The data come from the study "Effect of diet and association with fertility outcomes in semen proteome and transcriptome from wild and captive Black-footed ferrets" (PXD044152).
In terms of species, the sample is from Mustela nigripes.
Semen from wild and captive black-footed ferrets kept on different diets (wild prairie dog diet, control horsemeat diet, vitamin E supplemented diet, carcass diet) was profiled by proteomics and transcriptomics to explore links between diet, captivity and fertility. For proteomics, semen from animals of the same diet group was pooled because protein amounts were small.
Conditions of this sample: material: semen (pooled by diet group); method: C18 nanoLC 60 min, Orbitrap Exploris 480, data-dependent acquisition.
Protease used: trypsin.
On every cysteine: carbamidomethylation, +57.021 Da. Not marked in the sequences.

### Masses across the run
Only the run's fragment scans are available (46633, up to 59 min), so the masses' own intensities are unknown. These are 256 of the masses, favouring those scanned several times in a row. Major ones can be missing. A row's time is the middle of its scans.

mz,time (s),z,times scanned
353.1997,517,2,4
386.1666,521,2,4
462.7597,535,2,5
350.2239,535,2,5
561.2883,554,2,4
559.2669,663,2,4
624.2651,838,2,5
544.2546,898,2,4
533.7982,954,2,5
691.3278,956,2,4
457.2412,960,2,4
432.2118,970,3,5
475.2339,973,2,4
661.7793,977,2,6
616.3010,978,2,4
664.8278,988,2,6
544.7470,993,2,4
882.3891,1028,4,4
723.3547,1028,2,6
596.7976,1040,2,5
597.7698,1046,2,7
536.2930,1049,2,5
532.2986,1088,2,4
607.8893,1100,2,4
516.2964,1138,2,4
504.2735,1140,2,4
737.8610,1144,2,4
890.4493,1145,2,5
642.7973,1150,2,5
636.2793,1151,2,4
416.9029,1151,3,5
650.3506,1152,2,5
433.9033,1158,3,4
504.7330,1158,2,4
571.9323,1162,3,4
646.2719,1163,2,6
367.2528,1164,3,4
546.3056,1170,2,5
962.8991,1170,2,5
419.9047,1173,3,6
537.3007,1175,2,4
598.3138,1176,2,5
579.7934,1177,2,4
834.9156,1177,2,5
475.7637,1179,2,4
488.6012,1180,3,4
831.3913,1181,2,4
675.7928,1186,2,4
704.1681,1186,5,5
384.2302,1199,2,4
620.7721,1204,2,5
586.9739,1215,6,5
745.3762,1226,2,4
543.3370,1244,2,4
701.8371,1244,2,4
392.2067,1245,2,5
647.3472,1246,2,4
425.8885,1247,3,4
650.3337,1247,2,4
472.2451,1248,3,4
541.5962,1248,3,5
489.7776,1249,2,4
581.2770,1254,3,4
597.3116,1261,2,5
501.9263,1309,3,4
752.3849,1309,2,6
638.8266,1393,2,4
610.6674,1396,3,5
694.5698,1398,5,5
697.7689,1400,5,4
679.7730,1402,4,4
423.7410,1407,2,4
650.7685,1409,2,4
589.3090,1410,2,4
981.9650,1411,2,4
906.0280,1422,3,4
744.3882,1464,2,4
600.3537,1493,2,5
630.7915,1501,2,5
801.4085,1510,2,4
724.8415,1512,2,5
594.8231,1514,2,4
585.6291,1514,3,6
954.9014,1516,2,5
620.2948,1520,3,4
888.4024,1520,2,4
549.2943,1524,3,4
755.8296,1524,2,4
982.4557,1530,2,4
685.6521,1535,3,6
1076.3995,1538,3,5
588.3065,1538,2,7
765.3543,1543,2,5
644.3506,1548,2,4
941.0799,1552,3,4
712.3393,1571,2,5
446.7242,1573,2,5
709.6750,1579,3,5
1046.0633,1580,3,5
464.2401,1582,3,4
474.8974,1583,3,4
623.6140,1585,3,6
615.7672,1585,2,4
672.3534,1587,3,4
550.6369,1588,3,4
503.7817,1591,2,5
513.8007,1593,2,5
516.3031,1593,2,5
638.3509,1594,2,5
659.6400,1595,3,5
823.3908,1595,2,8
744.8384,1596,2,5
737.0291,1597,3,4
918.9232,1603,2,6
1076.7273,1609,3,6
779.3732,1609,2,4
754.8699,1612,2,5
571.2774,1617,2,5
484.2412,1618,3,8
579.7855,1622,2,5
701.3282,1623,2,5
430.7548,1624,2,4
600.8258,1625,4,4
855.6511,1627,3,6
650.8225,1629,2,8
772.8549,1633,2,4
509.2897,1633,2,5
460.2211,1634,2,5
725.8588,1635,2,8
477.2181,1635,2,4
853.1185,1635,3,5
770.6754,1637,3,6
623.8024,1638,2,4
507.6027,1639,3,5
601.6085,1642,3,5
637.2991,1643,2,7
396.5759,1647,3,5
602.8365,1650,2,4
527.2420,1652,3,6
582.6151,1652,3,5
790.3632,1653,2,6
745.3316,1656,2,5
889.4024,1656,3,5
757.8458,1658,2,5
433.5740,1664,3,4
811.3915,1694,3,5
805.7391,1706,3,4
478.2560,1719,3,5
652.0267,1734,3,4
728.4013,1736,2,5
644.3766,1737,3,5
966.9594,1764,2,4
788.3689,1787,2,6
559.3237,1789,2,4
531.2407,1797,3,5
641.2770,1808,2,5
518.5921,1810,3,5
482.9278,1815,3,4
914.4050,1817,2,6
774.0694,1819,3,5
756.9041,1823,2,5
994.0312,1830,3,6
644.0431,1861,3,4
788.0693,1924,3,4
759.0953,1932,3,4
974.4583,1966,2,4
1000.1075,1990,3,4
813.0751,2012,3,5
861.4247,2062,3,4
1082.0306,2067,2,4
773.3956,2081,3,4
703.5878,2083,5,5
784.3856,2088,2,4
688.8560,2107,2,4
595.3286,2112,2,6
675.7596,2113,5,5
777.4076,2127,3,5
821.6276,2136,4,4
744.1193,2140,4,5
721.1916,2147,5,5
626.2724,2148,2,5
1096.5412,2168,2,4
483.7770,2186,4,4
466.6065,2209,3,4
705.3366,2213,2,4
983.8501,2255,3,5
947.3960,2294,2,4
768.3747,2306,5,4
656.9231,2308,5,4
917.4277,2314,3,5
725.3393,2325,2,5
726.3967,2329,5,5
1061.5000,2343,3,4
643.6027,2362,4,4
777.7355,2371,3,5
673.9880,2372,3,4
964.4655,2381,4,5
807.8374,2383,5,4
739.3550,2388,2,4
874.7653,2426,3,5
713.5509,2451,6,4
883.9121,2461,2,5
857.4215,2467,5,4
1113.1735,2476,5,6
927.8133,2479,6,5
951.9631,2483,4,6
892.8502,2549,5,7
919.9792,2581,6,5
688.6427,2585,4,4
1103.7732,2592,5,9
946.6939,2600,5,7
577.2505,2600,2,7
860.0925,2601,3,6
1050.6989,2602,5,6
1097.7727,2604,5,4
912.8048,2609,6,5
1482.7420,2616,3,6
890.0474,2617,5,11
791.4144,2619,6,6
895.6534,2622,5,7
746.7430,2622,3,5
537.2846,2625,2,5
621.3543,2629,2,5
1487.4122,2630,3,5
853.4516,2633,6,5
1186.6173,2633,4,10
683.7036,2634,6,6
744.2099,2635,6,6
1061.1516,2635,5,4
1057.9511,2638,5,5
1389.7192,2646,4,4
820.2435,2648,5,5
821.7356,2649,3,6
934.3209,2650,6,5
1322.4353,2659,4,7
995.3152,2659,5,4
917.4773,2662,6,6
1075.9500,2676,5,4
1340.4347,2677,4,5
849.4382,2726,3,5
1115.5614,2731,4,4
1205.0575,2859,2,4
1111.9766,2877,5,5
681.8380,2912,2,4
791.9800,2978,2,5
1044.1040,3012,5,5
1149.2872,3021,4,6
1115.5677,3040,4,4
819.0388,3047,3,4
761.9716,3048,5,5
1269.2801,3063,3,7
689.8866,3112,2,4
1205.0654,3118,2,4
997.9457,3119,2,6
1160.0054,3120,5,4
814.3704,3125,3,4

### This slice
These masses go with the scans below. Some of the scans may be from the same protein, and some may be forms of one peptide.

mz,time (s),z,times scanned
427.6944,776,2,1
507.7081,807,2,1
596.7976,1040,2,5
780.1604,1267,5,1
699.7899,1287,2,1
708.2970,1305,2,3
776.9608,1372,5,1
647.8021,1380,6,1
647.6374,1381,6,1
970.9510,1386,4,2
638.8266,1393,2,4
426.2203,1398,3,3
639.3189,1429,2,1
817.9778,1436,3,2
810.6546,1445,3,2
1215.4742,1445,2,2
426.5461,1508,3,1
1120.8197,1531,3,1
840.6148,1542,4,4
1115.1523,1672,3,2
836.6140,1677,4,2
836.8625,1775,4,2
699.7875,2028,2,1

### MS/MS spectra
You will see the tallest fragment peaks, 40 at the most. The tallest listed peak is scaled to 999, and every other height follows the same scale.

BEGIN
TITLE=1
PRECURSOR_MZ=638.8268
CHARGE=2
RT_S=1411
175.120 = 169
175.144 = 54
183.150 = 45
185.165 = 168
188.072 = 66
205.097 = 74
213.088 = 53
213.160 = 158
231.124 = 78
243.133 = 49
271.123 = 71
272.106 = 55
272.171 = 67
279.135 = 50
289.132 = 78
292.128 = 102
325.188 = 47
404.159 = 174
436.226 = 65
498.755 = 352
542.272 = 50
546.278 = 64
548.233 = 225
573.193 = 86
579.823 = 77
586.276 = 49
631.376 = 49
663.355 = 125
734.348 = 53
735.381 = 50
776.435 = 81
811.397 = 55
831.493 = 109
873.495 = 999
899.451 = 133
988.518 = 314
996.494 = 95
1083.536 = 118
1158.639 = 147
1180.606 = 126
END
Rank 1: CKDPINIFNR
ID confidence: 0.99
From: Antileukoproteinase (SLPI, M3Z1R4, Mustela putorius)
Marked peaks: 175.120 -> y1+ | 213.088 -> internal DP | 271.123 -> b2-H2O+ | 272.106 -> b2-NH3+ | 289.132 -> b2+ | 325.188 -> internal PIN | 404.159 -> b3+ | 436.226 -> y3+ | 663.355 -> y5+ | 776.435 -> y6+ | 873.495 -> y7+ | 988.518 -> y8+

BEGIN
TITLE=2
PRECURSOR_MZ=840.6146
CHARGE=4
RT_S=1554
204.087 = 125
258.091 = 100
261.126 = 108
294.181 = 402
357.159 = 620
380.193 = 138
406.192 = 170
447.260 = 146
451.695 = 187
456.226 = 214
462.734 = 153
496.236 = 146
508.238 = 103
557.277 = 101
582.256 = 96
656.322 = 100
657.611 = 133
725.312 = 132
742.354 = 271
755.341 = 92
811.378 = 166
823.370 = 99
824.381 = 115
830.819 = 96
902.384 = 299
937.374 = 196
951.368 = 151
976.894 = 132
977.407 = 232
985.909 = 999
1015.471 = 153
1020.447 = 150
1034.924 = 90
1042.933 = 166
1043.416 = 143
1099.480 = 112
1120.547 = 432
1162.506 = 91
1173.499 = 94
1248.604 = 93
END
Rank 1: CPVVTGQCLM[+15.9949]LNPPNHCETDHQCVSDFK
ID confidence: 0.95
From: Antileukoproteinase (SLPI, M3Z1R4, Mustela putorius)
Marked peaks: 258.091 -> b2+ | 261.126 -> internal LM[+15.9949] | 294.181 -> y2+ | 357.159 -> b3+ | 456.226 -> b4+ | 496.236 -> y4+ | 557.277 -> b5+ | 657.611 -> y16+++ | 742.354 -> b7+ | 755.341 -> y6+ | 902.384 -> b8+ | 937.374 -> y15++ | 976.894 -> y16-H2O++ | 977.407 -> y16-NH3++ | 985.909 -> y16++ | 1015.471 -> b9+ | 1020.447 -> y8+ | 1042.933 -> y17++ | 1099.480 -> y18++ | 1162.506 -> b10+

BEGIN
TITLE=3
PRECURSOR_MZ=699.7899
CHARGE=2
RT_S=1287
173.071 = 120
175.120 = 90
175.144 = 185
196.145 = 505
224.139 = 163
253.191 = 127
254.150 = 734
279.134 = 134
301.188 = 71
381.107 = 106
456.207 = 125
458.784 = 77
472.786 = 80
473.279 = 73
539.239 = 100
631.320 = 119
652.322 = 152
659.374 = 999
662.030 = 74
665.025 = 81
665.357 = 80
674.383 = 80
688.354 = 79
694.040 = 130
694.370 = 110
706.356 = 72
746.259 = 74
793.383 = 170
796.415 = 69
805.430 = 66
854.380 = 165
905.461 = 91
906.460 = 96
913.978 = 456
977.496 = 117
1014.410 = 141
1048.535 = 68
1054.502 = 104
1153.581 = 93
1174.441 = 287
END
Rank 1: [-17.0265]-QICCSDICGFR
ID confidence: 0.90
From: Antileukoproteinase (SLPI, M3Z1R4, Mustela putorius)
Marked peaks: 175.120 -> y1+ | 539.239 -> y4+ | 652.322 -> y5+ | 854.380 -> y7+ | 1014.410 -> y8+ | 1174.441 -> y9+

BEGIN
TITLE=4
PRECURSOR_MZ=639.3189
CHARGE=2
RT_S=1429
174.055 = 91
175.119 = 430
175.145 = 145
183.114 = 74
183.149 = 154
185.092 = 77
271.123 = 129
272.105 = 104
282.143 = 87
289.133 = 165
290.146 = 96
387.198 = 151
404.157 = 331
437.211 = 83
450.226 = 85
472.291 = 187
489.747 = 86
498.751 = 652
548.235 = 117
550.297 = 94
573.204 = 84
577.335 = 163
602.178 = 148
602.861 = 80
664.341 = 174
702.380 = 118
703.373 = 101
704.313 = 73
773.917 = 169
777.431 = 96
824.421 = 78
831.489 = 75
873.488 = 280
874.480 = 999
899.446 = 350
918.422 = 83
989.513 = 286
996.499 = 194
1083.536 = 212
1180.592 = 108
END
Compared with scan 1, this peptide measures about 0.98 Da heavier. The peaks in common include scan 1's b2+, b3+ and y1+. Shifted by that mass: that scan's y3+ to 437.211, y5+ to 664.341, y6+ to 777.431, y7+ to 874.480, y8+ to 989.513.
Rank 1: CKDPINIFN[+0.9840]R
ID confidence: 0.99
From: Antileukoproteinase (SLPI, M3Z1R4, Mustela putorius)
Marked peaks: 175.119 -> y1+ | 271.123 -> b2-H2O+ | 272.105 -> b2-NH3+ | 289.133 -> b2+ | 290.146 -> y2+ | 404.157 -> b3+ | 437.211 -> y3+ | 550.297 -> y4+ | 664.341 -> y5+ | 777.431 -> y6+ | 874.480 -> y7+ | 989.513 -> y8+

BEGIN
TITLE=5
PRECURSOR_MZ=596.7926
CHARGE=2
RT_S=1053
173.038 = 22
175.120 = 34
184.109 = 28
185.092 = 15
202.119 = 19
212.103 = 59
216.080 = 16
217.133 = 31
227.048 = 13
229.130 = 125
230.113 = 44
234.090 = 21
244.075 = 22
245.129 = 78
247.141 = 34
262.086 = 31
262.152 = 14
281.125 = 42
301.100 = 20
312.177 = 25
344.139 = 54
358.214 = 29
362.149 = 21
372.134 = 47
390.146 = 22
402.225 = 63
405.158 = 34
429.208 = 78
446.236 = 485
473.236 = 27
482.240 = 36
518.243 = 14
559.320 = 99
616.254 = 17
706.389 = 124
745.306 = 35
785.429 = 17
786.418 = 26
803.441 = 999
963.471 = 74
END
Rank 1: AGTCPFIPSSR
ID confidence: 0.99
From: Antileukoproteinase (SLPI, M3Z1R4, Mustela putorius)
Marked peaks: 175.120 -> y1+ | 185.092 -> internal PS | 202.119 -> a3+ | 212.103 -> b3-H2O+ | 217.133 -> internal PF-CO | 230.113 -> b3+ | 234.090 -> internal TC-CO | 244.075 -> internal TC-H2O | 245.129 -> internal PF | 262.086 -> internal TC | 262.152 -> y2+ | 358.214 -> internal PFI | 362.149 -> a4+ | 372.134 -> b4-H2O+ | 390.146 -> b4+ | 402.225 -> y7++ | 405.158 -> internal CPF | 429.208 -> y4-NH3+ | 446.236 -> y4+ | 473.236 -> y8-H2O++ | 482.240 -> y8++ | 518.243 -> internal CPFI | 559.320 -> y5+ | 616.254 -> b6-H2O+ | 706.389 -> y6+ | 785.429 -> y7-H2O+ | 786.418 -> y7-NH3+ | 803.441 -> y7+ | 963.471 -> y8+

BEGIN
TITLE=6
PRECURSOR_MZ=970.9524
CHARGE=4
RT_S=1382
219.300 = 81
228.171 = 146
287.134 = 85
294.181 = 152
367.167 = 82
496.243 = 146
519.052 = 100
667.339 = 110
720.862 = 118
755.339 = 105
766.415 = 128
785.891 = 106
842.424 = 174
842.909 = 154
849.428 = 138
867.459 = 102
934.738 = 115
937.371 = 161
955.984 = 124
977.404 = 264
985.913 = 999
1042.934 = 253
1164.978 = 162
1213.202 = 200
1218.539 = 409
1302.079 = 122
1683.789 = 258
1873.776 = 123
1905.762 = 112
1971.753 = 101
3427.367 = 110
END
Compared with scan 2, the neutral mass is about 521.35 Da heavier. Recurring here: scan 2's y2+, y4+, y6+, y15++, y16++ and y17++.
Rank 1: VKPGRCPVVTGQCLMLNPPNHCETDHQCVSDFK
ID confidence: 0.90
From: Antileukoproteinase (SLPI, M3Z1R4, Mustela putorius)
Marked peaks: 228.171 -> b2+ | 287.134 -> internal TGQ | 294.181 -> y2+ | 496.243 -> y4+ | 667.339 -> internal PGRCPV | 755.339 -> y6+ | 842.424 -> b15++ | 937.371 -> y15++ | 955.984 -> b17++ | 977.404 -> y16-NH3++ | 985.913 -> y16++ | 1042.934 -> y17++ | 1164.978 -> y19++ | 1218.539 -> y31+++ | 1873.776 -> y15+

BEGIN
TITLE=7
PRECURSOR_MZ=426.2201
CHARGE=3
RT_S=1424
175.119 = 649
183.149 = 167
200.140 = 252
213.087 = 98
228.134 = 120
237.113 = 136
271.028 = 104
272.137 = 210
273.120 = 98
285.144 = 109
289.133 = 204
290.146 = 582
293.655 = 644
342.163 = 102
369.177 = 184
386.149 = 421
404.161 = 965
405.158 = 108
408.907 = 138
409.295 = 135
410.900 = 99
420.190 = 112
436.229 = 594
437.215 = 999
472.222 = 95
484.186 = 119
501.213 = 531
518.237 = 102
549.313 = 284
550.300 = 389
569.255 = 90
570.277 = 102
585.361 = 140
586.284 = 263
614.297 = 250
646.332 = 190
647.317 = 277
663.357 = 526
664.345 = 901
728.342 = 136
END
Same neutral mass as scan 1, in a different charge state and at about the same time. The peaks in common include that scan's b2+, b3+, y1+, y3+ and y5+.
Rank 1: CKDPINIFNR
ID confidence: 0.99
From: Antileukoproteinase (SLPI, M3Z1R4, Mustela putorius)
Marked peaks: 175.119 -> y1+ | 200.140 -> internal IN-CO | 213.087 -> internal DP | 228.134 -> internal IN | 272.137 -> y2-NH3+ | 289.133 -> b2+ | 386.149 -> b3-H2O+ | 404.161 -> b3+ | 436.229 -> y3+ | 484.186 -> b4-NH3+ | 501.213 -> b4+ | 549.313 -> y4+ | 550.300 -> y9-NH3++ | 614.297 -> b5+ | 646.332 -> y5-NH3+ | 663.357 -> y5+ | 728.342 -> b6+

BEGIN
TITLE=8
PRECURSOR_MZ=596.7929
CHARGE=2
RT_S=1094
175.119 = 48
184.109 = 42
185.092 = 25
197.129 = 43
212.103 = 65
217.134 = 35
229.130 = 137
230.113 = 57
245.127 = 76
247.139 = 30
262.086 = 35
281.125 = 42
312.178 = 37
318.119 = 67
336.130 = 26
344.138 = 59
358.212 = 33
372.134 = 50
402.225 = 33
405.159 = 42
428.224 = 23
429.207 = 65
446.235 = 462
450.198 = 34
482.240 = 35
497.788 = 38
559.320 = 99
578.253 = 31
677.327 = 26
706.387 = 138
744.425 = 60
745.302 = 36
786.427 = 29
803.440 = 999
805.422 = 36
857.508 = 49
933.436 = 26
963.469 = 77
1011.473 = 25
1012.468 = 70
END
The same precursor as scan 5. Recurring here: that scan's y1+, y4+, y5+, y6+, y7+, y7++, y8+ and y8++.
Rank 1: AGTCPFIPSSR
ID confidence: 0.99
From: Antileukoproteinase (SLPI, M3Z1R4, Mustela putorius)
Marked peaks: 175.119 -> y1+ | 185.092 -> internal PS | 212.103 -> b3-H2O+ | 230.113 -> b3+ | 245.127 -> y2-NH3+ | 262.086 -> internal TC | 358.212 -> internal PFI | 372.134 -> b4-H2O+ | 402.225 -> y7++ | 405.159 -> internal CPF | 428.224 -> y4-H2O+ | 429.207 -> y4-NH3+ | 446.235 -> y4+ | 482.240 -> y8++ | 559.320 -> y5+ | 706.387 -> y6+ | 803.440 -> y7+ | 963.469 -> y8+

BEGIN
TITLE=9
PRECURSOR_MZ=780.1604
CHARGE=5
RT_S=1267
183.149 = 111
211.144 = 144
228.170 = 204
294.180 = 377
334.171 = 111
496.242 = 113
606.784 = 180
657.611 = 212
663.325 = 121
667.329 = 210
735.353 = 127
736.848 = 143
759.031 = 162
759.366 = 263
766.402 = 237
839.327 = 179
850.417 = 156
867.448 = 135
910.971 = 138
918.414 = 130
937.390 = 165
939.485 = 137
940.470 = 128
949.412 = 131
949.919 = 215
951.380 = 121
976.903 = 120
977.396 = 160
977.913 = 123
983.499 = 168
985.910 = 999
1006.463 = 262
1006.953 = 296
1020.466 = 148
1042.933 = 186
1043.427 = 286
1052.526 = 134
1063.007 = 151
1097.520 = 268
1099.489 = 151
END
Relative to scan 6, this peptide measures about 15.99 Da heavier. Shared peaks include that scan's b2+, y2+, y4+, y15++, y16++ and y17++. Moved by the same mass, divided by the ion's charge: scan 6's b15++ to 850.417.
Rank 1: VKPGRCPVVTGQCLM[+15.9949]LNPPNHCETDHQCVSDFK
ID confidence: 0.85
From: Antileukoproteinase (SLPI, M3Z1R4, Mustela putorius)
Marked peaks: 211.144 -> b2-NH3+ | 228.170 -> b2+ | 294.180 -> y2+ | 496.242 -> y4+ | 657.611 -> y16+++ | 850.417 -> b15++ | 937.390 -> y15++ | 976.903 -> y16-H2O++ | 977.396 -> y16-NH3++ | 985.910 -> y16++ | 1020.466 -> y8+ | 1042.933 -> y17++ | 1043.427 -> y17++ 13C | 1052.526 -> b19-NH3++ | 1099.489 -> y18++

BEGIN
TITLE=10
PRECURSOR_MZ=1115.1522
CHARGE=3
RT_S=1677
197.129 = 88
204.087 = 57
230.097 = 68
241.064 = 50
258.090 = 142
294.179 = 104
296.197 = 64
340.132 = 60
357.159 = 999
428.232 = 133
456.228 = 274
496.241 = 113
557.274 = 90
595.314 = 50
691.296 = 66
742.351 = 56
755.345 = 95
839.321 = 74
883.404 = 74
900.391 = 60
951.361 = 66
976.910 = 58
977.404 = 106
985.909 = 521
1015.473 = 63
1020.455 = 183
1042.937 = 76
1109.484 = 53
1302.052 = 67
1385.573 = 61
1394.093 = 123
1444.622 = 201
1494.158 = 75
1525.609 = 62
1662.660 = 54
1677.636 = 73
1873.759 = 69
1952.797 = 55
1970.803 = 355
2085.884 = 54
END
Compared with scan 2, the neutral mass is about 15.99 Da lighter. Shared peaks include that scan's b7+, b9+, y2+, y4+, y6+, y8+, y16++ and y17++.
Rank 1: CPVVTGQCLMLNPPNHCETDHQCVSDFK
ID confidence: 0.99
From: Antileukoproteinase (SLPI, M3Z1R4, Mustela putorius)
Marked peaks: 197.129 -> internal PV | 230.097 -> a2+ | 258.090 -> b2+ | 294.179 -> y2+ | 296.197 -> internal PVV | 357.159 -> b3+ | 428.232 -> a4+ | 456.228 -> b4+ | 496.241 -> y4+ | 557.274 -> b5+ | 595.314 -> y5+ | 742.351 -> b7+ | 755.345 -> y6+ | 883.404 -> y7+ | 976.910 -> y16-H2O++ | 977.404 -> y16-NH3++ | 985.909 -> y16++ | 1015.473 -> b9+ | 1020.455 -> y8+ | 1042.937 -> y17++ | 1109.484 -> p-NH3+++ | 1385.573 -> y23-NH3++ | 1394.093 -> y23++ | 1444.622 -> y24++ | 1494.158 -> y25++ | 1525.609 -> y12+ | 1662.660 -> y13+ | 1873.759 -> y15+ | 1952.797 -> y16-H2O+ | 1970.803 -> y16+

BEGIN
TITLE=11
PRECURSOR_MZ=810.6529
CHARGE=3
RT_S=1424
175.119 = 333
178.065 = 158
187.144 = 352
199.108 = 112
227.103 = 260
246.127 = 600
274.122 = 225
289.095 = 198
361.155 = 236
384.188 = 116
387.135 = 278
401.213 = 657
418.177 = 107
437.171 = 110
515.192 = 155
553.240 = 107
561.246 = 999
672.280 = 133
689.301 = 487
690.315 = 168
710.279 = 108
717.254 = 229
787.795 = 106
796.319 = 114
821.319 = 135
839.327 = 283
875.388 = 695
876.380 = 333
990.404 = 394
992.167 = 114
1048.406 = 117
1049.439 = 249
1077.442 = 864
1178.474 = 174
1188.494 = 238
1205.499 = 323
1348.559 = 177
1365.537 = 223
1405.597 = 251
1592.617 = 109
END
Rank 1: CLSGYEEPECQSDWQCPER
ID confidence: 0.99
From: Antileukoproteinase (SLPI, M3Z1R4, Mustela putorius)
Marked peaks: 175.119 -> y1+ | 199.108 -> internal EP-CO | 227.103 -> internal EP | 246.127 -> a2+ | 274.122 -> b2+ | 289.095 -> internal CQ | 361.155 -> b3+ | 384.188 -> y3-NH3+ | 387.135 -> internal PEC | 401.213 -> y3+ | 418.177 -> b4+ | 515.192 -> internal PECQ | 561.246 -> y4+ | 672.280 -> y5-NH3+ | 689.301 -> y5+ | 710.279 -> b6+ | 717.254 -> internal PECQSD | 787.795 -> y12-NH3++ | 796.319 -> y12++ | 821.319 -> b7-H2O+ | 839.327 -> b7+ | 875.388 -> y6+ | 990.404 -> y7+ | 1077.442 -> y8+ | 1188.494 -> y9-NH3+ | 1205.499 -> y9+ | 1365.537 -> y10+

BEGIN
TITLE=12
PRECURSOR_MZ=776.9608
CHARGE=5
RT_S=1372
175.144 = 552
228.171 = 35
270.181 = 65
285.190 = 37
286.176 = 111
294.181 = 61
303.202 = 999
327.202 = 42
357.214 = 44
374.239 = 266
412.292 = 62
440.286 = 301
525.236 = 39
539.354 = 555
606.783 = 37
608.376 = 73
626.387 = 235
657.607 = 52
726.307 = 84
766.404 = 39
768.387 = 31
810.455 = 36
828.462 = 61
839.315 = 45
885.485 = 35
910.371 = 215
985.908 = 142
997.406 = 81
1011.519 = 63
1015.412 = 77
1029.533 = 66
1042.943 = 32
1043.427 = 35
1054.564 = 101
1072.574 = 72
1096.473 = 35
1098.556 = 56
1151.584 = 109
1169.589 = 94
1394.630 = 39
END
The same neutral mass as scan 6, in a different charge state and at about the same time. Recurring here: that scan's b2+, y2+, y16++ and y17++.
Rank 1: VKPGRCPVVTGQCLMLNPPNHCETDHQCVSDFK
ID confidence: 0.60
From: Antileukoproteinase (SLPI, M3Z1R4, Mustela putorius), if the peptide is right
Marked peaks: 228.171 -> b2+ | 294.181 -> y2+ | 657.607 -> y16+++ | 768.387 -> b14-NH3++ | 985.908 -> y16++ | 1042.943 -> y17++ | 1169.589 -> b21-H2O++

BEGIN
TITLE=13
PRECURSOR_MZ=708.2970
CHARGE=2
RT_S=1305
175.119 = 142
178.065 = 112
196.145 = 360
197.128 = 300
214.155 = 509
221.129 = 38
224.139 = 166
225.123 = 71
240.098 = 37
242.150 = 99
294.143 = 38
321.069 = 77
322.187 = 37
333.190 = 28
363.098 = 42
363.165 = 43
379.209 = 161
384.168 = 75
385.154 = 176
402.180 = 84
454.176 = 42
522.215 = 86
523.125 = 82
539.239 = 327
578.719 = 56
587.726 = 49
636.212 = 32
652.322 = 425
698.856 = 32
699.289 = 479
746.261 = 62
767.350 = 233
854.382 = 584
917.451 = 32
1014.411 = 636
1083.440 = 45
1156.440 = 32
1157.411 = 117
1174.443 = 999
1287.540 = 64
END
Relative to scan 3, the neutral mass is about 17.01 Da heavier. Shared peaks include scan 3's y1+, y4+, y5+, y7+, y8+ and y9+.
Rank 1: QICCSDICGFR
ID confidence: 0.99
From: Antileukoproteinase (SLPI, M3Z1R4, Mustela putorius)
Marked peaks: 175.119 -> y1+ | 214.155 -> a2+ | 224.139 -> b2-H2O+ | 225.123 -> b2-NH3+ | 242.150 -> b2+ | 321.069 -> internal CC | 322.187 -> y2+ | 363.098 -> internal CSD | 379.209 -> y3+ | 384.168 -> b3-H2O+ | 385.154 -> b3-NH3+ | 402.180 -> b3+ | 522.215 -> y4-NH3+ | 523.125 -> internal CCSD | 539.239 -> y4+ | 578.719 -> y9-H2O++ | 587.726 -> y9++ | 652.322 -> y5+ | 699.289 -> p-H2O++ | 746.261 -> b6-H2O+ | 767.350 -> y6+ | 854.382 -> y7+ | 1014.411 -> y8+ | 1156.440 -> y9-H2O+ | 1157.411 -> y9-NH3+ | 1174.443 -> y9+

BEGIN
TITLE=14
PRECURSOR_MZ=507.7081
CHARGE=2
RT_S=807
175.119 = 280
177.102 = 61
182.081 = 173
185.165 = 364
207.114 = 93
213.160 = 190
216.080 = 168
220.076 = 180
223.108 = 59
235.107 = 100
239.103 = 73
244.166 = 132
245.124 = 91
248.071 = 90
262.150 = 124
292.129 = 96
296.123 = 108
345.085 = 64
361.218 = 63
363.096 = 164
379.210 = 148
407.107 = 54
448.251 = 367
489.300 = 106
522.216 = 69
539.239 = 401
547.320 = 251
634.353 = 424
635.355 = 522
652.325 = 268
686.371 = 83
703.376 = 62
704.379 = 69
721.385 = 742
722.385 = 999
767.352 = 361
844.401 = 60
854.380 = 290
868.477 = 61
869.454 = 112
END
Relative to scan 13, the neutral mass is about 401.18 Da lighter. Shared peaks include that scan's y1+, y3+, y4+, y5+, y6+ and y7+.
Rank 1: CSDICGFR
ID confidence: 0.99
From: Antileukoproteinase (SLPI, M3Z1R4, Mustela putorius)
Marked peaks: 175.119 -> y1+ | 220.076 -> a2+ | 248.071 -> b2+ | 345.085 -> b3-H2O+ | 363.096 -> b3+ | 379.210 -> y3+ | 522.216 -> y4-NH3+ | 539.239 -> y4+ | 652.325 -> y5+ | 767.352 -> y6+ | 854.380 -> y7+

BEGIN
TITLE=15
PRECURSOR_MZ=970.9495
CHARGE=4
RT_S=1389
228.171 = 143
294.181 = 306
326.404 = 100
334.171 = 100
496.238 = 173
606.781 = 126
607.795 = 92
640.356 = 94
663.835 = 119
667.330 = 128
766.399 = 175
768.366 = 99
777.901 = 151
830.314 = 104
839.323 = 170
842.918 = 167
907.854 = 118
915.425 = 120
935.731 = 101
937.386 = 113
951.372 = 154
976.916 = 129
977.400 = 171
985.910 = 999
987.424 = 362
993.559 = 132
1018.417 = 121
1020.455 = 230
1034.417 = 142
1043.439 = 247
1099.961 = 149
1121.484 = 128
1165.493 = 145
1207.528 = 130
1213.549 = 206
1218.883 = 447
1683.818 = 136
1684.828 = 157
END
Same precursor as scan 6 and at about the same time. Shared peaks include that scan's b2+, y2+, y4+, y15++ and y16++.
Rank 1: VKPGRCPVVTGQCLMLNPPNHCETDHQCVSDFK
ID confidence: 0.90
From: Antileukoproteinase (SLPI, M3Z1R4, Mustela putorius)
Marked peaks: 228.171 -> b2+ | 294.181 -> y2+ | 496.238 -> y4+ | 640.356 -> b12++ | 667.330 -> internal PGRCPV | 937.386 -> y15++ | 976.916 -> y16-H2O++ | 977.400 -> y16-NH3++ | 985.910 -> y16++ | 993.559 -> b9+ | 1020.455 -> y8+ | 1034.417 -> y17-NH3++ | 1683.818 -> b15+ | 1684.828 -> b15+ 13C

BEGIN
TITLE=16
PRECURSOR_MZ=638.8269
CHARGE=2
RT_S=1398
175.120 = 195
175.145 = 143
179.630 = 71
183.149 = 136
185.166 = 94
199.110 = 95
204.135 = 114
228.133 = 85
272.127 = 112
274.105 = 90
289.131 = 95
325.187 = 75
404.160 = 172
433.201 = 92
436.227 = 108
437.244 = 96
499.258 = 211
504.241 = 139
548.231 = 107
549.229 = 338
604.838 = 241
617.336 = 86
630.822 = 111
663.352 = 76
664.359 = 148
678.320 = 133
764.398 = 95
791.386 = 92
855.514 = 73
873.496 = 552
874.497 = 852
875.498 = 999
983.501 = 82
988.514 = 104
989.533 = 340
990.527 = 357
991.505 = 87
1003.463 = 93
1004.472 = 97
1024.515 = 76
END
The same precursor as scan 1 and at about the same time. The peaks in common include scan 1's b2+, b3+, y1+, y3+, y5+, y7+ and y8+.
Rank 1: CKDPINIFNR
ID confidence: 0.99
From: Antileukoproteinase (SLPI, M3Z1R4, Mustela putorius)
Marked peaks: 175.120 -> y1+ | 289.131 -> b2+ | 404.160 -> b3+ | 436.227 -> y3+ | 437.244 -> y7++ | 663.352 -> y5+ | 873.496 -> y7+ | 988.514 -> y8+

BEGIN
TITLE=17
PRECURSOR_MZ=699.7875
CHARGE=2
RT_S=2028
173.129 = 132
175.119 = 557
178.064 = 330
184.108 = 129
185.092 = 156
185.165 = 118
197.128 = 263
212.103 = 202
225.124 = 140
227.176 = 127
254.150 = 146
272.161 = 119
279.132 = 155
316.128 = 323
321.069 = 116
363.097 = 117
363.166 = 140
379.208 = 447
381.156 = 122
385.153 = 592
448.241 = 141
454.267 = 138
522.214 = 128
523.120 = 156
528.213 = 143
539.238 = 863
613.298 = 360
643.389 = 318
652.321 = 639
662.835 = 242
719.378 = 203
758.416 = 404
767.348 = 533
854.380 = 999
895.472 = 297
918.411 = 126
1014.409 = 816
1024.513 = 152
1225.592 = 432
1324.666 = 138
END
The same precursor as scan 3, but 12 min later. Recurring here: scan 3's y1+, y4+, y5+, y7+ and y8+.
Rank 1: [-17.0265]-QICCSDICGFR
ID confidence: 0.90
From: Antileukoproteinase (SLPI, M3Z1R4, Mustela putorius)
Marked peaks: 175.119 -> y1+ | 197.128 -> a2+ | 225.124 -> b2+ | 321.069 -> internal CC | 363.097 -> internal CSD | 379.208 -> y3+ | 385.153 -> b3+ | 522.214 -> y4-NH3+ | 539.238 -> y4+ | 652.321 -> y5+ | 767.348 -> y6+ | 854.380 -> y7+ | 1014.409 -> y8+
Apparently also in the isolation window: QTWEILVSNEHDAQAVVR/3 at m/z 699.02, with 643.389 -> y6+ | 758.416 -> y7+ | 895.472 -> y8+ | 1024.513 -> y9+ | 1225.592 -> y11+ | 1324.666 -> y12+

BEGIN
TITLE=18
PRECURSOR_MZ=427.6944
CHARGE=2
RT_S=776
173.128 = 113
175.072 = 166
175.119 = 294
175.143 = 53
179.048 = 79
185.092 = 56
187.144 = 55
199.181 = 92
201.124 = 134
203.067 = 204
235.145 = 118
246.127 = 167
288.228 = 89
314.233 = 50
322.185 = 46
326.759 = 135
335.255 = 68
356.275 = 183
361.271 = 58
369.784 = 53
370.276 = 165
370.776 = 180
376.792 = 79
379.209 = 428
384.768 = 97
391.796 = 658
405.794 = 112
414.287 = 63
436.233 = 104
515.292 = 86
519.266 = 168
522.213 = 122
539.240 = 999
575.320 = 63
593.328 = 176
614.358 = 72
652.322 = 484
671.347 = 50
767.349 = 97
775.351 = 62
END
Relative to scan 14, the neutral mass is about 160.03 Da lighter. Recurring here: scan 14's y1+, y3+, y4+, y5+ and y6+. Shifted by that mass: scan 14's b3+ to 203.067 (b2+ here).
Rank 1: SDICGFR
ID confidence: 0.99
From: Antileukoproteinase (SLPI, M3Z1R4, Mustela putorius)
Marked peaks: 175.072 -> a2+ | 175.119 -> y1+ | 203.067 -> b2+ | 322.185 -> y2+ | 379.209 -> y3+ | 522.213 -> y4-NH3+ | 539.240 -> y4+ | 652.322 -> y5+ | 767.349 -> y6+

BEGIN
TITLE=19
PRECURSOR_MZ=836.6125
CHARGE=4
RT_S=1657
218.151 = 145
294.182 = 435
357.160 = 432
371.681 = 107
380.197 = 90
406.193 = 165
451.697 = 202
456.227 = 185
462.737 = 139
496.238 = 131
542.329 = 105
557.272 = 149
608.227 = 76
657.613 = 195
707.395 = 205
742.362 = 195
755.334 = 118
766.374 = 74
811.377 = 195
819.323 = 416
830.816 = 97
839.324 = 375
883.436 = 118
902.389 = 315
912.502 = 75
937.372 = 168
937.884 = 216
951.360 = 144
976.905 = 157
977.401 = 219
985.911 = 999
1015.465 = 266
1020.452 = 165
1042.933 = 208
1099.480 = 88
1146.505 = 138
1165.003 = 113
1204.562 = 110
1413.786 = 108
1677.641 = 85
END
Same neutral mass as scan 10, at another charge and at about the same time. Recurring here: that scan's b7+, b9+, y2+, y4+, y6+, y8+, y16++ and y17++.
Rank 1: CPVVTGQCLMLNPPNHCETDHQCVSDFK
ID confidence: 0.98
From: Antileukoproteinase (SLPI, M3Z1R4, Mustela putorius)
Marked peaks: 294.182 -> y2+ | 357.160 -> b3+ | 456.227 -> b4+ | 496.238 -> y4+ | 557.272 -> b5+ | 657.613 -> y16+++ | 742.362 -> b7+ | 755.334 -> y6+ | 902.389 -> b8+ | 937.372 -> y15++ | 976.905 -> y16-H2O++ | 977.401 -> y16-NH3++ | 985.911 -> y16++ | 1015.465 -> b9+ | 1020.452 -> y8+ | 1042.933 -> y17++ | 1099.480 -> y18++ | 1146.505 -> b10+ | 1165.003 -> y19++

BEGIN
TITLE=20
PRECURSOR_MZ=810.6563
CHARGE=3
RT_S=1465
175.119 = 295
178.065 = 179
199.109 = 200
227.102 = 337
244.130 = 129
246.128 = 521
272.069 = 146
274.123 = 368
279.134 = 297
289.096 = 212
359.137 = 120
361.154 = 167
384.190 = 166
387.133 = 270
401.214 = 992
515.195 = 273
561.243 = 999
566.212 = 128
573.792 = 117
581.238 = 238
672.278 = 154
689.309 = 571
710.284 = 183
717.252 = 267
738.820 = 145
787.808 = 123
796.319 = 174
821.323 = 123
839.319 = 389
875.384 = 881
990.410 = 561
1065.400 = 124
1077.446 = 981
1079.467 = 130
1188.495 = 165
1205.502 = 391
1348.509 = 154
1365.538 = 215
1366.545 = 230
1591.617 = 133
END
The same precursor as scan 11. Shared peaks include that scan's y4+, y5+, y6+, y7+, y8+, y9+, y10+ and y12++.
Rank 1: CLSGYEEPECQSDWQCPER
ID confidence: 0.99
From: Antileukoproteinase (SLPI, M3Z1R4, Mustela putorius)
Marked peaks: 175.119 -> y1+ | 199.109 -> internal EP-CO | 227.102 -> internal EP | 246.128 -> a2+ | 274.123 -> b2+ | 289.096 -> internal CQ | 361.154 -> b3+ | 384.190 -> y3-NH3+ | 387.133 -> internal PEC | 401.214 -> y3+ | 515.195 -> internal PECQ | 561.243 -> y4+ | 581.238 -> b5+ | 672.278 -> y5-NH3+ | 689.309 -> y5+ | 710.284 -> b6+ | 717.252 -> internal PECQSD | 787.808 -> y12-NH3++ | 796.319 -> y12++ | 821.323 -> b7-H2O+ | 839.319 -> b7+ | 875.384 -> y6+ | 990.410 -> y7+ | 1077.446 -> y8+ | 1205.502 -> y9+ | 1348.509 -> y10-NH3+ | 1365.538 -> y10+ | 1366.545 -> y10+ 13C | 1591.617 -> y12+

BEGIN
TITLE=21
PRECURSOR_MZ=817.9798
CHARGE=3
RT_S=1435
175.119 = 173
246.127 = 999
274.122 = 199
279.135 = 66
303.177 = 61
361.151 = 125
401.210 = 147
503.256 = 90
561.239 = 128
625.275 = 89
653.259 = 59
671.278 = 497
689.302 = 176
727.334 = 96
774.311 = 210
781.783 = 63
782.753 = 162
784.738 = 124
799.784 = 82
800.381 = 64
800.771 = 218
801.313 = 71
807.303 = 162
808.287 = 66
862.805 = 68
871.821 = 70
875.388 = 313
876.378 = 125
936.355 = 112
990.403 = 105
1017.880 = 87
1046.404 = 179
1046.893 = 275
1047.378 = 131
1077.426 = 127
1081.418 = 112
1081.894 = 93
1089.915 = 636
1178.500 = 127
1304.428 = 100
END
Compared with scan 20, this peptide measures about 21.97 Da heavier. Recurring here: scan 20's b3+, y1+, y3+, y4+, y5+, y6+, y7+ and y8+. Moved by the same mass, divided by the ion's charge: that scan's y12++ to 807.303.
Rank 1: CLSGYEEPECQSDWQCPER and a sodium ion in place of a proton (+21.982 Da), position not fixed by the fragments
ID confidence: 0.90
From: Antileukoproteinase (SLPI, M3Z1R4, Mustela putorius)
Marked peaks: 175.119 -> y1+ | 246.127 -> a2+ | 274.122 -> b2+ | 361.151 -> b3+ | 401.210 -> y3+ | 561.239 -> y4+ | 689.302 -> y5+ | 807.303 -> y12++ | 871.821 -> y13++ | 875.388 -> y6+ | 936.355 -> y14++ | 990.403 -> y7+ | 1017.880 -> y15++ | 1046.404 -> y16++ | 1077.426 -> y8+ | 1089.915 -> y17++

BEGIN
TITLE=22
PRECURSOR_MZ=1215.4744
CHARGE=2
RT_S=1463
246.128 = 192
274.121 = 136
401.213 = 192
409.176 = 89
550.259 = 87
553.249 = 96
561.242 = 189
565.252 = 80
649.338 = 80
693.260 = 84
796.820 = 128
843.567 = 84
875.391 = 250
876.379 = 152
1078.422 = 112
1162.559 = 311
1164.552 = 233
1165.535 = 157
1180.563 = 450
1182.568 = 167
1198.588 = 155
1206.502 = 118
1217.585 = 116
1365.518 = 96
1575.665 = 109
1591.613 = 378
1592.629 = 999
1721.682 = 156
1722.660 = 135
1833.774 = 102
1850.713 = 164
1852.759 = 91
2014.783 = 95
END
Same neutral mass as scan 11, in a different charge state. The peaks in common include scan 11's b2+, y3+, y4+, y6+ and y10+.
Rank 1: CLSGYEEPECQSDWQCPER
ID confidence: 0.90
From: Antileukoproteinase (SLPI, M3Z1R4, Mustela putorius)
Marked peaks: 246.128 -> a2+ | 274.121 -> b2+ | 401.213 -> y3+ | 561.242 -> y4+ | 875.391 -> y6+ | 1365.518 -> y10+ | 1591.613 -> y12+

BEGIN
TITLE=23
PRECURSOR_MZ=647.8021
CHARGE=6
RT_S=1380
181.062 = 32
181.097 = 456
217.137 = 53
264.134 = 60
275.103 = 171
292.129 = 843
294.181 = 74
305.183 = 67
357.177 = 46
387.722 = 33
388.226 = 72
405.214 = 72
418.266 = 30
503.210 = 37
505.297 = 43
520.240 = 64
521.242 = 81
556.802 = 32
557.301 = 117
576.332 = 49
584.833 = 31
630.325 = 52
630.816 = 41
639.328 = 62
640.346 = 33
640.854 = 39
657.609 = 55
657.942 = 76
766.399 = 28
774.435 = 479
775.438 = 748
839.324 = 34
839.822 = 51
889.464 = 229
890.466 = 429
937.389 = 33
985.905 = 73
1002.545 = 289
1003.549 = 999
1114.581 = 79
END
Rank 1: VKPGRCPVVTGQCLMLNPPNHCETDHQCVSDFK at M+1
ID confidence: 0.35
Other possibilities: VKPGRCPVVTGQCLMLN[+0.9840]PPNHCETDHQCVSDFK [0.10]
The extra dalton could be deamidation or an isotope peak.
From: Antileukoproteinase (SLPI, M3Z1R4, Mustela putorius), if the peptide is right
Marked peaks for the leading candidate: 294.181 -> y2+ | 576.332 -> b11++ | 640.346 -> b12++ | 657.609 -> y16+++ | 657.942 -> y16+++ 13C | 890.466 -> b16-NH3++ | 937.389 -> y15++ | 985.905 -> y16++

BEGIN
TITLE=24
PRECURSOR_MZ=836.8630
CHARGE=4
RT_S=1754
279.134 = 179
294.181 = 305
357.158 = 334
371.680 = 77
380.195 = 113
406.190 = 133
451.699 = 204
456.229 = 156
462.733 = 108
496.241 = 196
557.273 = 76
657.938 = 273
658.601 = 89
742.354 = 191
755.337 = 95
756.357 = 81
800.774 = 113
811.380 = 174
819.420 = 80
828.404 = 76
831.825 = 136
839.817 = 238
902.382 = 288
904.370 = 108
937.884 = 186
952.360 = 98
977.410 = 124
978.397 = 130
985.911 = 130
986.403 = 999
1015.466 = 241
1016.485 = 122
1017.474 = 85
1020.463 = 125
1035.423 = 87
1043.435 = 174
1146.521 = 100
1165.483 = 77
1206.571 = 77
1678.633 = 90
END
Compared with scan 10, the neutral mass is about 0.99 Da heavier. Shared peaks include that scan's b4+, b5+, b7+, b9+, y2+, y4+, y6+ and y8+. Shifted by that mass, divided by the ion's charge: that scan's y16++ to 986.403, y17++ to 1043.435.
Rank 1: CPVVTGQCLMLNPPN[+0.9840]HCETDHQCVSDFK
ID confidence: 0.90
From: Antileukoproteinase (SLPI, M3Z1R4, Mustela putorius)
Marked peaks: 294.181 -> y2+ | 357.158 -> b3+ | 456.229 -> b4+ | 496.241 -> y4+ | 557.273 -> b5+ | 657.938 -> y16+++ | 742.354 -> b7+ | 755.337 -> y6+ | 831.825 -> y13++ | 902.382 -> b8+ | 937.884 -> y15++ | 977.410 -> y16-H2O++ | 986.403 -> y16++ | 1015.466 -> b9+ | 1020.463 -> y8+ | 1043.435 -> y17++ | 1146.521 -> b10+ | 1165.483 -> y19++

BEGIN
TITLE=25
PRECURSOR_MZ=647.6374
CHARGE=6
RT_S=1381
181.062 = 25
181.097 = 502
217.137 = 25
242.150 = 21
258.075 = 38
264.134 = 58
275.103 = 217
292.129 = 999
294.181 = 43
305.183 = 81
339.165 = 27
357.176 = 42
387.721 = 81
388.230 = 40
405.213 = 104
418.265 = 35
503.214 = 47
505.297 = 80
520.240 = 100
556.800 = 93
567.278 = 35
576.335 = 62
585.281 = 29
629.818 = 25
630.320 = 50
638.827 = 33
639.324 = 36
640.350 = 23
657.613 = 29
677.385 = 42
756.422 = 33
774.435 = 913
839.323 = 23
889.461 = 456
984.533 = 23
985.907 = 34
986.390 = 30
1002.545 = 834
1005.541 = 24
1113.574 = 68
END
Same neutral mass as scan 15, in a different charge state and at about the same time. The peaks in common include scan 15's b12++, y2+ and y16++.
Rank 1: VKPGRCPVVTGQCLMLNPPNHCETDHQCVSDFK
ID confidence: 0.60
From: Antileukoproteinase (SLPI, M3Z1R4, Mustela putorius), if the peptide is right
Marked peaks: 294.181 -> y2+ | 640.350 -> b12++ | 657.613 -> y16+++ | 985.907 -> y16++

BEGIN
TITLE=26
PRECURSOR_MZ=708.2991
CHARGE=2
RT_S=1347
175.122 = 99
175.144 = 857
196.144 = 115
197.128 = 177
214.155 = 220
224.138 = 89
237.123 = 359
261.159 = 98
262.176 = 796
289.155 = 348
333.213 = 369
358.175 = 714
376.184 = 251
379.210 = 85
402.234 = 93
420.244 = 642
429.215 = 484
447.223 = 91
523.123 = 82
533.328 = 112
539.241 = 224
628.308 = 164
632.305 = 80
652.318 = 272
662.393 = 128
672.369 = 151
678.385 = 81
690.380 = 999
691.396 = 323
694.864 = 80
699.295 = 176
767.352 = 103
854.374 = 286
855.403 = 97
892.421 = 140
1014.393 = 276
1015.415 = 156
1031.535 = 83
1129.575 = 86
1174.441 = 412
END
The same precursor as scan 13. Shared peaks include that scan's y1+, y3+, y4+, y5+, y6+, y7+ and y9+.
Rank 1: QICCSDICGFR
ID confidence: 0.99
From: Antileukoproteinase (SLPI, M3Z1R4, Mustela putorius)
Marked peaks: 175.122 -> y1+ | 214.155 -> a2+ | 224.138 -> b2-H2O+ | 379.210 -> y3+ | 539.241 -> y4+ | 652.318 -> y5+ | 699.295 -> p-H2O++ | 767.352 -> y6+ | 854.374 -> y7+ | 1174.441 -> y9+

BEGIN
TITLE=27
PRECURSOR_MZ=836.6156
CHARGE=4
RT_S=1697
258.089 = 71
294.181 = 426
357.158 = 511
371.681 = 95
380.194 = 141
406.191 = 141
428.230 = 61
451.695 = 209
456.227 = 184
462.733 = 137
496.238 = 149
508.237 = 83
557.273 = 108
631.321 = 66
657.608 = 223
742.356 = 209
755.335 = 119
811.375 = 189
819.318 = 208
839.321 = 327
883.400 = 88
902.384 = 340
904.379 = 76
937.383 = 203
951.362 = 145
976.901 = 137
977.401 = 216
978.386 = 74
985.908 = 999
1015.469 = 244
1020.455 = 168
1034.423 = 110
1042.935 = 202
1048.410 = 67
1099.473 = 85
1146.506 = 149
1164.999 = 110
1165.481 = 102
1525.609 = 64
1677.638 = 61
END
Same neutral mass as scan 10, at another charge and at about the same time. Shared peaks include that scan's y2+, y4+, y6+, y7+, y8+, y12+, y16++ and y17++.
Rank 1: CPVVTGQCLMLNPPNHCETDHQCVSDFK
ID confidence: 0.95
From: Antileukoproteinase (SLPI, M3Z1R4, Mustela putorius)
Marked peaks: 258.089 -> b2+ | 294.181 -> y2+ | 357.158 -> b3+ | 428.230 -> a4+ | 456.227 -> b4+ | 496.238 -> y4+ | 557.273 -> b5+ | 657.608 -> y16+++ | 742.356 -> b7+ | 755.335 -> y6+ | 883.400 -> y7+ | 902.384 -> b8+ | 937.383 -> y15++ | 976.901 -> y16-H2O++ | 977.401 -> y16-NH3++ | 985.908 -> y16++ | 1015.469 -> b9+ | 1020.455 -> y8+ | 1034.423 -> y17-NH3++ | 1042.935 -> y17++ | 1099.473 -> y18++ | 1146.506 -> b10+ | 1164.999 -> y19++ | 1525.609 -> y12+

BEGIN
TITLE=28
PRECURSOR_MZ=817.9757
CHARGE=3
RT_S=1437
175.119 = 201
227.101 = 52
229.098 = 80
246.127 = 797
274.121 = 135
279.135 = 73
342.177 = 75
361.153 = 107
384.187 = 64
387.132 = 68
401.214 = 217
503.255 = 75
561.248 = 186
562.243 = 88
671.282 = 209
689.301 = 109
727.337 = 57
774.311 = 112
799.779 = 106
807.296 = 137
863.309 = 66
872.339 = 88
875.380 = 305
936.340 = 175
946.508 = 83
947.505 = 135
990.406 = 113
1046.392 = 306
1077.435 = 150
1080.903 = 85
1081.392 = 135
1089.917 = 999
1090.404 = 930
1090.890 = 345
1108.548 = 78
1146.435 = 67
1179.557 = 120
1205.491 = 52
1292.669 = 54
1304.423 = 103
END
Same precursor as scan 21 and at about the same time. Recurring here: scan 21's y5+, y6+, y7+, y8+, y12++, y14++, y16++ and y17++.
Rank 1: CLSGYEEPECQSDWQCPER + a sodium ion in place of a proton (+21.982 Da) (site open)
ID confidence: 0.90
From: Antileukoproteinase (SLPI, M3Z1R4, Mustela putorius)
Marked peaks: 175.119 -> y1+ | 227.101 -> internal EP | 246.127 -> a2+ | 274.121 -> b2+ | 361.153 -> b3+ | 384.187 -> y3-NH3+ | 387.132 -> internal CPE | 401.214 -> y3+ | 561.248 -> y4+ | 671.282 -> y5-H2O+ | 689.301 -> y5+ | 807.296 -> y12++ | 863.309 -> y13-NH3++ | 875.380 -> y6+ | 936.340 -> y14++ | 990.406 -> y7+ | 1046.392 -> y16++ | 1077.435 -> y8+ | 1080.903 -> y17-H2O++ | 1081.392 -> y17-NH3++ | 1089.917 -> y17++ | 1146.435 -> y18++ | 1205.491 -> y9+

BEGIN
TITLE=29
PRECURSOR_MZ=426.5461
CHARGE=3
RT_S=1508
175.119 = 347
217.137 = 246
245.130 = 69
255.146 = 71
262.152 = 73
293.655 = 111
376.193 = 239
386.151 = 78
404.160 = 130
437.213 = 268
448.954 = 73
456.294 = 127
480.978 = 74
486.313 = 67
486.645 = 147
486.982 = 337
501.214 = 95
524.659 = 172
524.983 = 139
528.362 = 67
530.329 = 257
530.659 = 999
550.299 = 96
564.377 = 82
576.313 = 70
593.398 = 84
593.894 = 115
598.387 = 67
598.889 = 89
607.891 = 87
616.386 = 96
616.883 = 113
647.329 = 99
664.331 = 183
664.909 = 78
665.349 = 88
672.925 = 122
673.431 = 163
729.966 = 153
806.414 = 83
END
The same neutral mass as scan 4, in a different charge state. Shared peaks include that scan's b3+, y1+, y3+ and y4+.
Rank 1: CKDPINIFN[+0.9840]R
ID confidence: 0.98
From: Antileukoproteinase (SLPI, M3Z1R4, Mustela putorius)
Marked peaks: 175.119 -> y1+ | 386.151 -> b3-H2O+ | 404.160 -> b3+ | 437.213 -> y3+ | 501.214 -> b4+ | 550.299 -> y4+

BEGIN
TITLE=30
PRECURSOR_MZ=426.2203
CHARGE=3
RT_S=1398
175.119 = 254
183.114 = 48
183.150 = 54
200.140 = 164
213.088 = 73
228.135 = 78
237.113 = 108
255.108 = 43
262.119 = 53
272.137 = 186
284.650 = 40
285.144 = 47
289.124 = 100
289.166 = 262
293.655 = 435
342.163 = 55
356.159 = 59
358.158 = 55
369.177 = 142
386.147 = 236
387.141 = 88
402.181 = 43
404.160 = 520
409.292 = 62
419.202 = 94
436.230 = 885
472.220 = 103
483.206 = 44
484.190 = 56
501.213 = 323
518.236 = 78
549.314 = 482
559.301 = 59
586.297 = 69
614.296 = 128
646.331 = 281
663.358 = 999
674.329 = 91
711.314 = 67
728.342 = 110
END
Same neutral mass as scan 1, at another charge and at about the same time. The peaks in common include that scan's b3+, y1+, y3+ and y5+.
Rank 1: CKDPINIFNR
ID confidence: 0.99
From: Antileukoproteinase (SLPI, M3Z1R4, Mustela putorius)
Marked peaks: 175.119 -> y1+ | 200.140 -> internal IN-CO | 213.088 -> internal DP | 228.135 -> internal IN | 262.119 -> internal FN | 272.137 -> y2-NH3+ | 289.166 -> y2+ | 356.159 -> b6-NH3++ | 386.147 -> b3-H2O+ | 404.160 -> b3+ | 419.202 -> y3-NH3+ | 436.230 -> y3+ | 483.206 -> b4-H2O+ | 484.190 -> b4-NH3+ | 501.213 -> b4+ | 549.314 -> y4+ | 614.296 -> b5+ | 646.331 -> y5-NH3+ | 663.358 -> y5+ | 711.314 -> b6-NH3+ | 728.342 -> b6+

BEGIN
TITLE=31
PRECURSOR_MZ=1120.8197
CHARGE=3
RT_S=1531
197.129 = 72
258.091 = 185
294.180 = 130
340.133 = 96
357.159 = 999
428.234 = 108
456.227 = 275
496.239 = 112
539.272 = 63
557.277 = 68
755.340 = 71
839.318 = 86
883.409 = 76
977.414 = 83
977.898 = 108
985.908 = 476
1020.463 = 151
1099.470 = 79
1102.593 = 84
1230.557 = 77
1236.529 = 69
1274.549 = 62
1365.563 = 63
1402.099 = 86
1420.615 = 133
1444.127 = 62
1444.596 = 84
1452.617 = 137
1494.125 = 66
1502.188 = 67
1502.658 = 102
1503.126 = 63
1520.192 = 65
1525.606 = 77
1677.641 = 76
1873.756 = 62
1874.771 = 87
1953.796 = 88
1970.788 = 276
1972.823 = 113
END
Rank 1: CPVVTGQCLM[+15.9949]LNPPNHCETDHQCVSDFK at M+1
ID confidence: 0.99
From: Antileukoproteinase (SLPI, M3Z1R4, Mustela putorius)
Marked peaks: 197.129 -> internal PV | 258.091 -> b2+ | 294.180 -> y2+ | 357.159 -> b3+ | 428.234 -> a4+ | 456.227 -> b4+ | 496.239 -> y4+ | 539.272 -> b5-H2O+ | 557.277 -> b5+ | 755.340 -> y6+ | 883.409 -> y7+ | 985.908 -> y16++ | 1020.463 -> y8+ | 1099.470 -> y18++ | 1236.529 -> y10+ | 1365.563 -> y11+ | 1402.099 -> y23++ | 1420.615 -> y24-CH4SO++ | 1452.617 -> y24++ | 1525.606 -> y12+ | 1873.756 -> y15+ | 1874.771 -> y15+ 13C | 1953.796 -> y16-NH3+ | 1970.788 -> y16+

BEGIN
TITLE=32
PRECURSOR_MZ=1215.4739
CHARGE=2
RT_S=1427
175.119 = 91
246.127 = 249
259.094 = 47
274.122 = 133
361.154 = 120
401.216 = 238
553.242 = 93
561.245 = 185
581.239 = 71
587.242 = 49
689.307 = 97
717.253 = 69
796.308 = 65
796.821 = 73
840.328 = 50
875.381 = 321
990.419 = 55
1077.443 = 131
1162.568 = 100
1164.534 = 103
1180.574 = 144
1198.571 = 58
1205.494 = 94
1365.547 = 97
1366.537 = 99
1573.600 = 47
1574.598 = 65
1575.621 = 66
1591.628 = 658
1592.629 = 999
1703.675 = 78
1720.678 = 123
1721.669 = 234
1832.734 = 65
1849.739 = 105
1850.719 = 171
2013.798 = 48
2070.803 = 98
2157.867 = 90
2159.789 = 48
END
Same precursor as scan 22. The peaks in common include scan 22's b2+, y3+, y4+, y6+, y10+ and y12+.
Rank 1: CLSGYEEPECQSDWQCPER
ID confidence: 0.99
From: Antileukoproteinase (SLPI, M3Z1R4, Mustela putorius)
Marked peaks: 175.119 -> y1+ | 246.127 -> a2+ | 259.094 -> internal EE | 274.122 -> b2+ | 361.154 -> b3+ | 401.216 -> y3+ | 553.242 -> a5+ | 561.245 -> y4+ | 581.239 -> b5+ | 689.307 -> y5+ | 717.253 -> internal PECQSD | 796.308 -> y12++ | 875.381 -> y6+ | 990.419 -> y7+ | 1077.443 -> y8+ | 1205.494 -> y9+ | 1365.547 -> y10+ | 1573.600 -> y12-H2O+ | 1574.598 -> y12-NH3+ | 1591.628 -> y12+ | 1592.629 -> y12+ 13C | 1703.675 -> y13-NH3+ | 1720.678 -> y13+ | 1721.669 -> y13+ 13C | 1849.739 -> y14+

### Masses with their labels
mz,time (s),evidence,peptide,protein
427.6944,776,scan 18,SDICGFR,SLPI
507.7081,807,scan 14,CSDICGFR,SLPI
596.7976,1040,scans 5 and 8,AGTCPFIPSSR,SLPI
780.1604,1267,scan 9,VKPGRCPVVTGQCLM[+15.9949]LNPPNHCETDHQCVSDFK,SLPI
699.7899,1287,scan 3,[-17.0265]-QICCSDICGFR,SLPI
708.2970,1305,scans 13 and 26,QICCSDICGFR,SLPI
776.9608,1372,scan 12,VKPGRCPVVTGQCLMLNPPNHCETDHQCVSDFK (uncertain),"SLPI, if the peptide is right"
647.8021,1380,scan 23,VKPGRCPVVTGQCLMLNPPNHCETDHQCVSDFK at M+1 (only a guess),"SLPI, if the peptide is right"
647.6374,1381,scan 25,VKPGRCPVVTGQCLMLNPPNHCETDHQCVSDFK (uncertain),"SLPI, if the peptide is right"
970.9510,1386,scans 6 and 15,VKPGRCPVVTGQCLMLNPPNHCETDHQCVSDFK,SLPI
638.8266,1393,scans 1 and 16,CKDPINIFNR,SLPI
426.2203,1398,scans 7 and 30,CKDPINIFNR,SLPI
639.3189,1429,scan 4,CKDPINIFN[+0.9840]R,SLPI
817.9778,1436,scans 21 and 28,CLSGYEEPECQSDWQCPER with a sodium ion in place of a proton (+21.982 Da) (unlocalised),SLPI
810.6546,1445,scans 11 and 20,CLSGYEEPECQSDWQCPER,SLPI
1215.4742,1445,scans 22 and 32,CLSGYEEPECQSDWQCPER,SLPI
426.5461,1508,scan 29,CKDPINIFN[+0.9840]R,SLPI
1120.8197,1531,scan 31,CPVVTGQCLM[+15.9949]LNPPNHCETDHQCVSDFK at M+1,SLPI
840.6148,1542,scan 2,CPVVTGQCLM[+15.9949]LNPPNHCETDHQCVSDFK,SLPI
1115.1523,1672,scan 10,CPVVTGQCLMLNPPNHCETDHQCVSDFK,SLPI
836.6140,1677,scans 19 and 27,CPVVTGQCLMLNPPNHCETDHQCVSDFK,SLPI
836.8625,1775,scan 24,CPVVTGQCLMLNPPN[+0.9840]HCETDHQCVSDFK,SLPI
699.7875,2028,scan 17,[-17.0265]-QICCSDICGFR,SLPI

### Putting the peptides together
- Scans 1, 2, 3, 4, 5, 6, 7, 8, 9, 10, 11, 13, 14, 15, 16, 17, 18, 19, 20, 21, 22, 24, 26, 27, 28, 29, 30, 31 and 32: 8 peptides of Antileukoproteinase (SLPI, M3Z1R4, Mustela putorius). These scans cover residues 31-81 and 84-116 of its 130 residues. Scans 12, 23 and 25 may belong here too.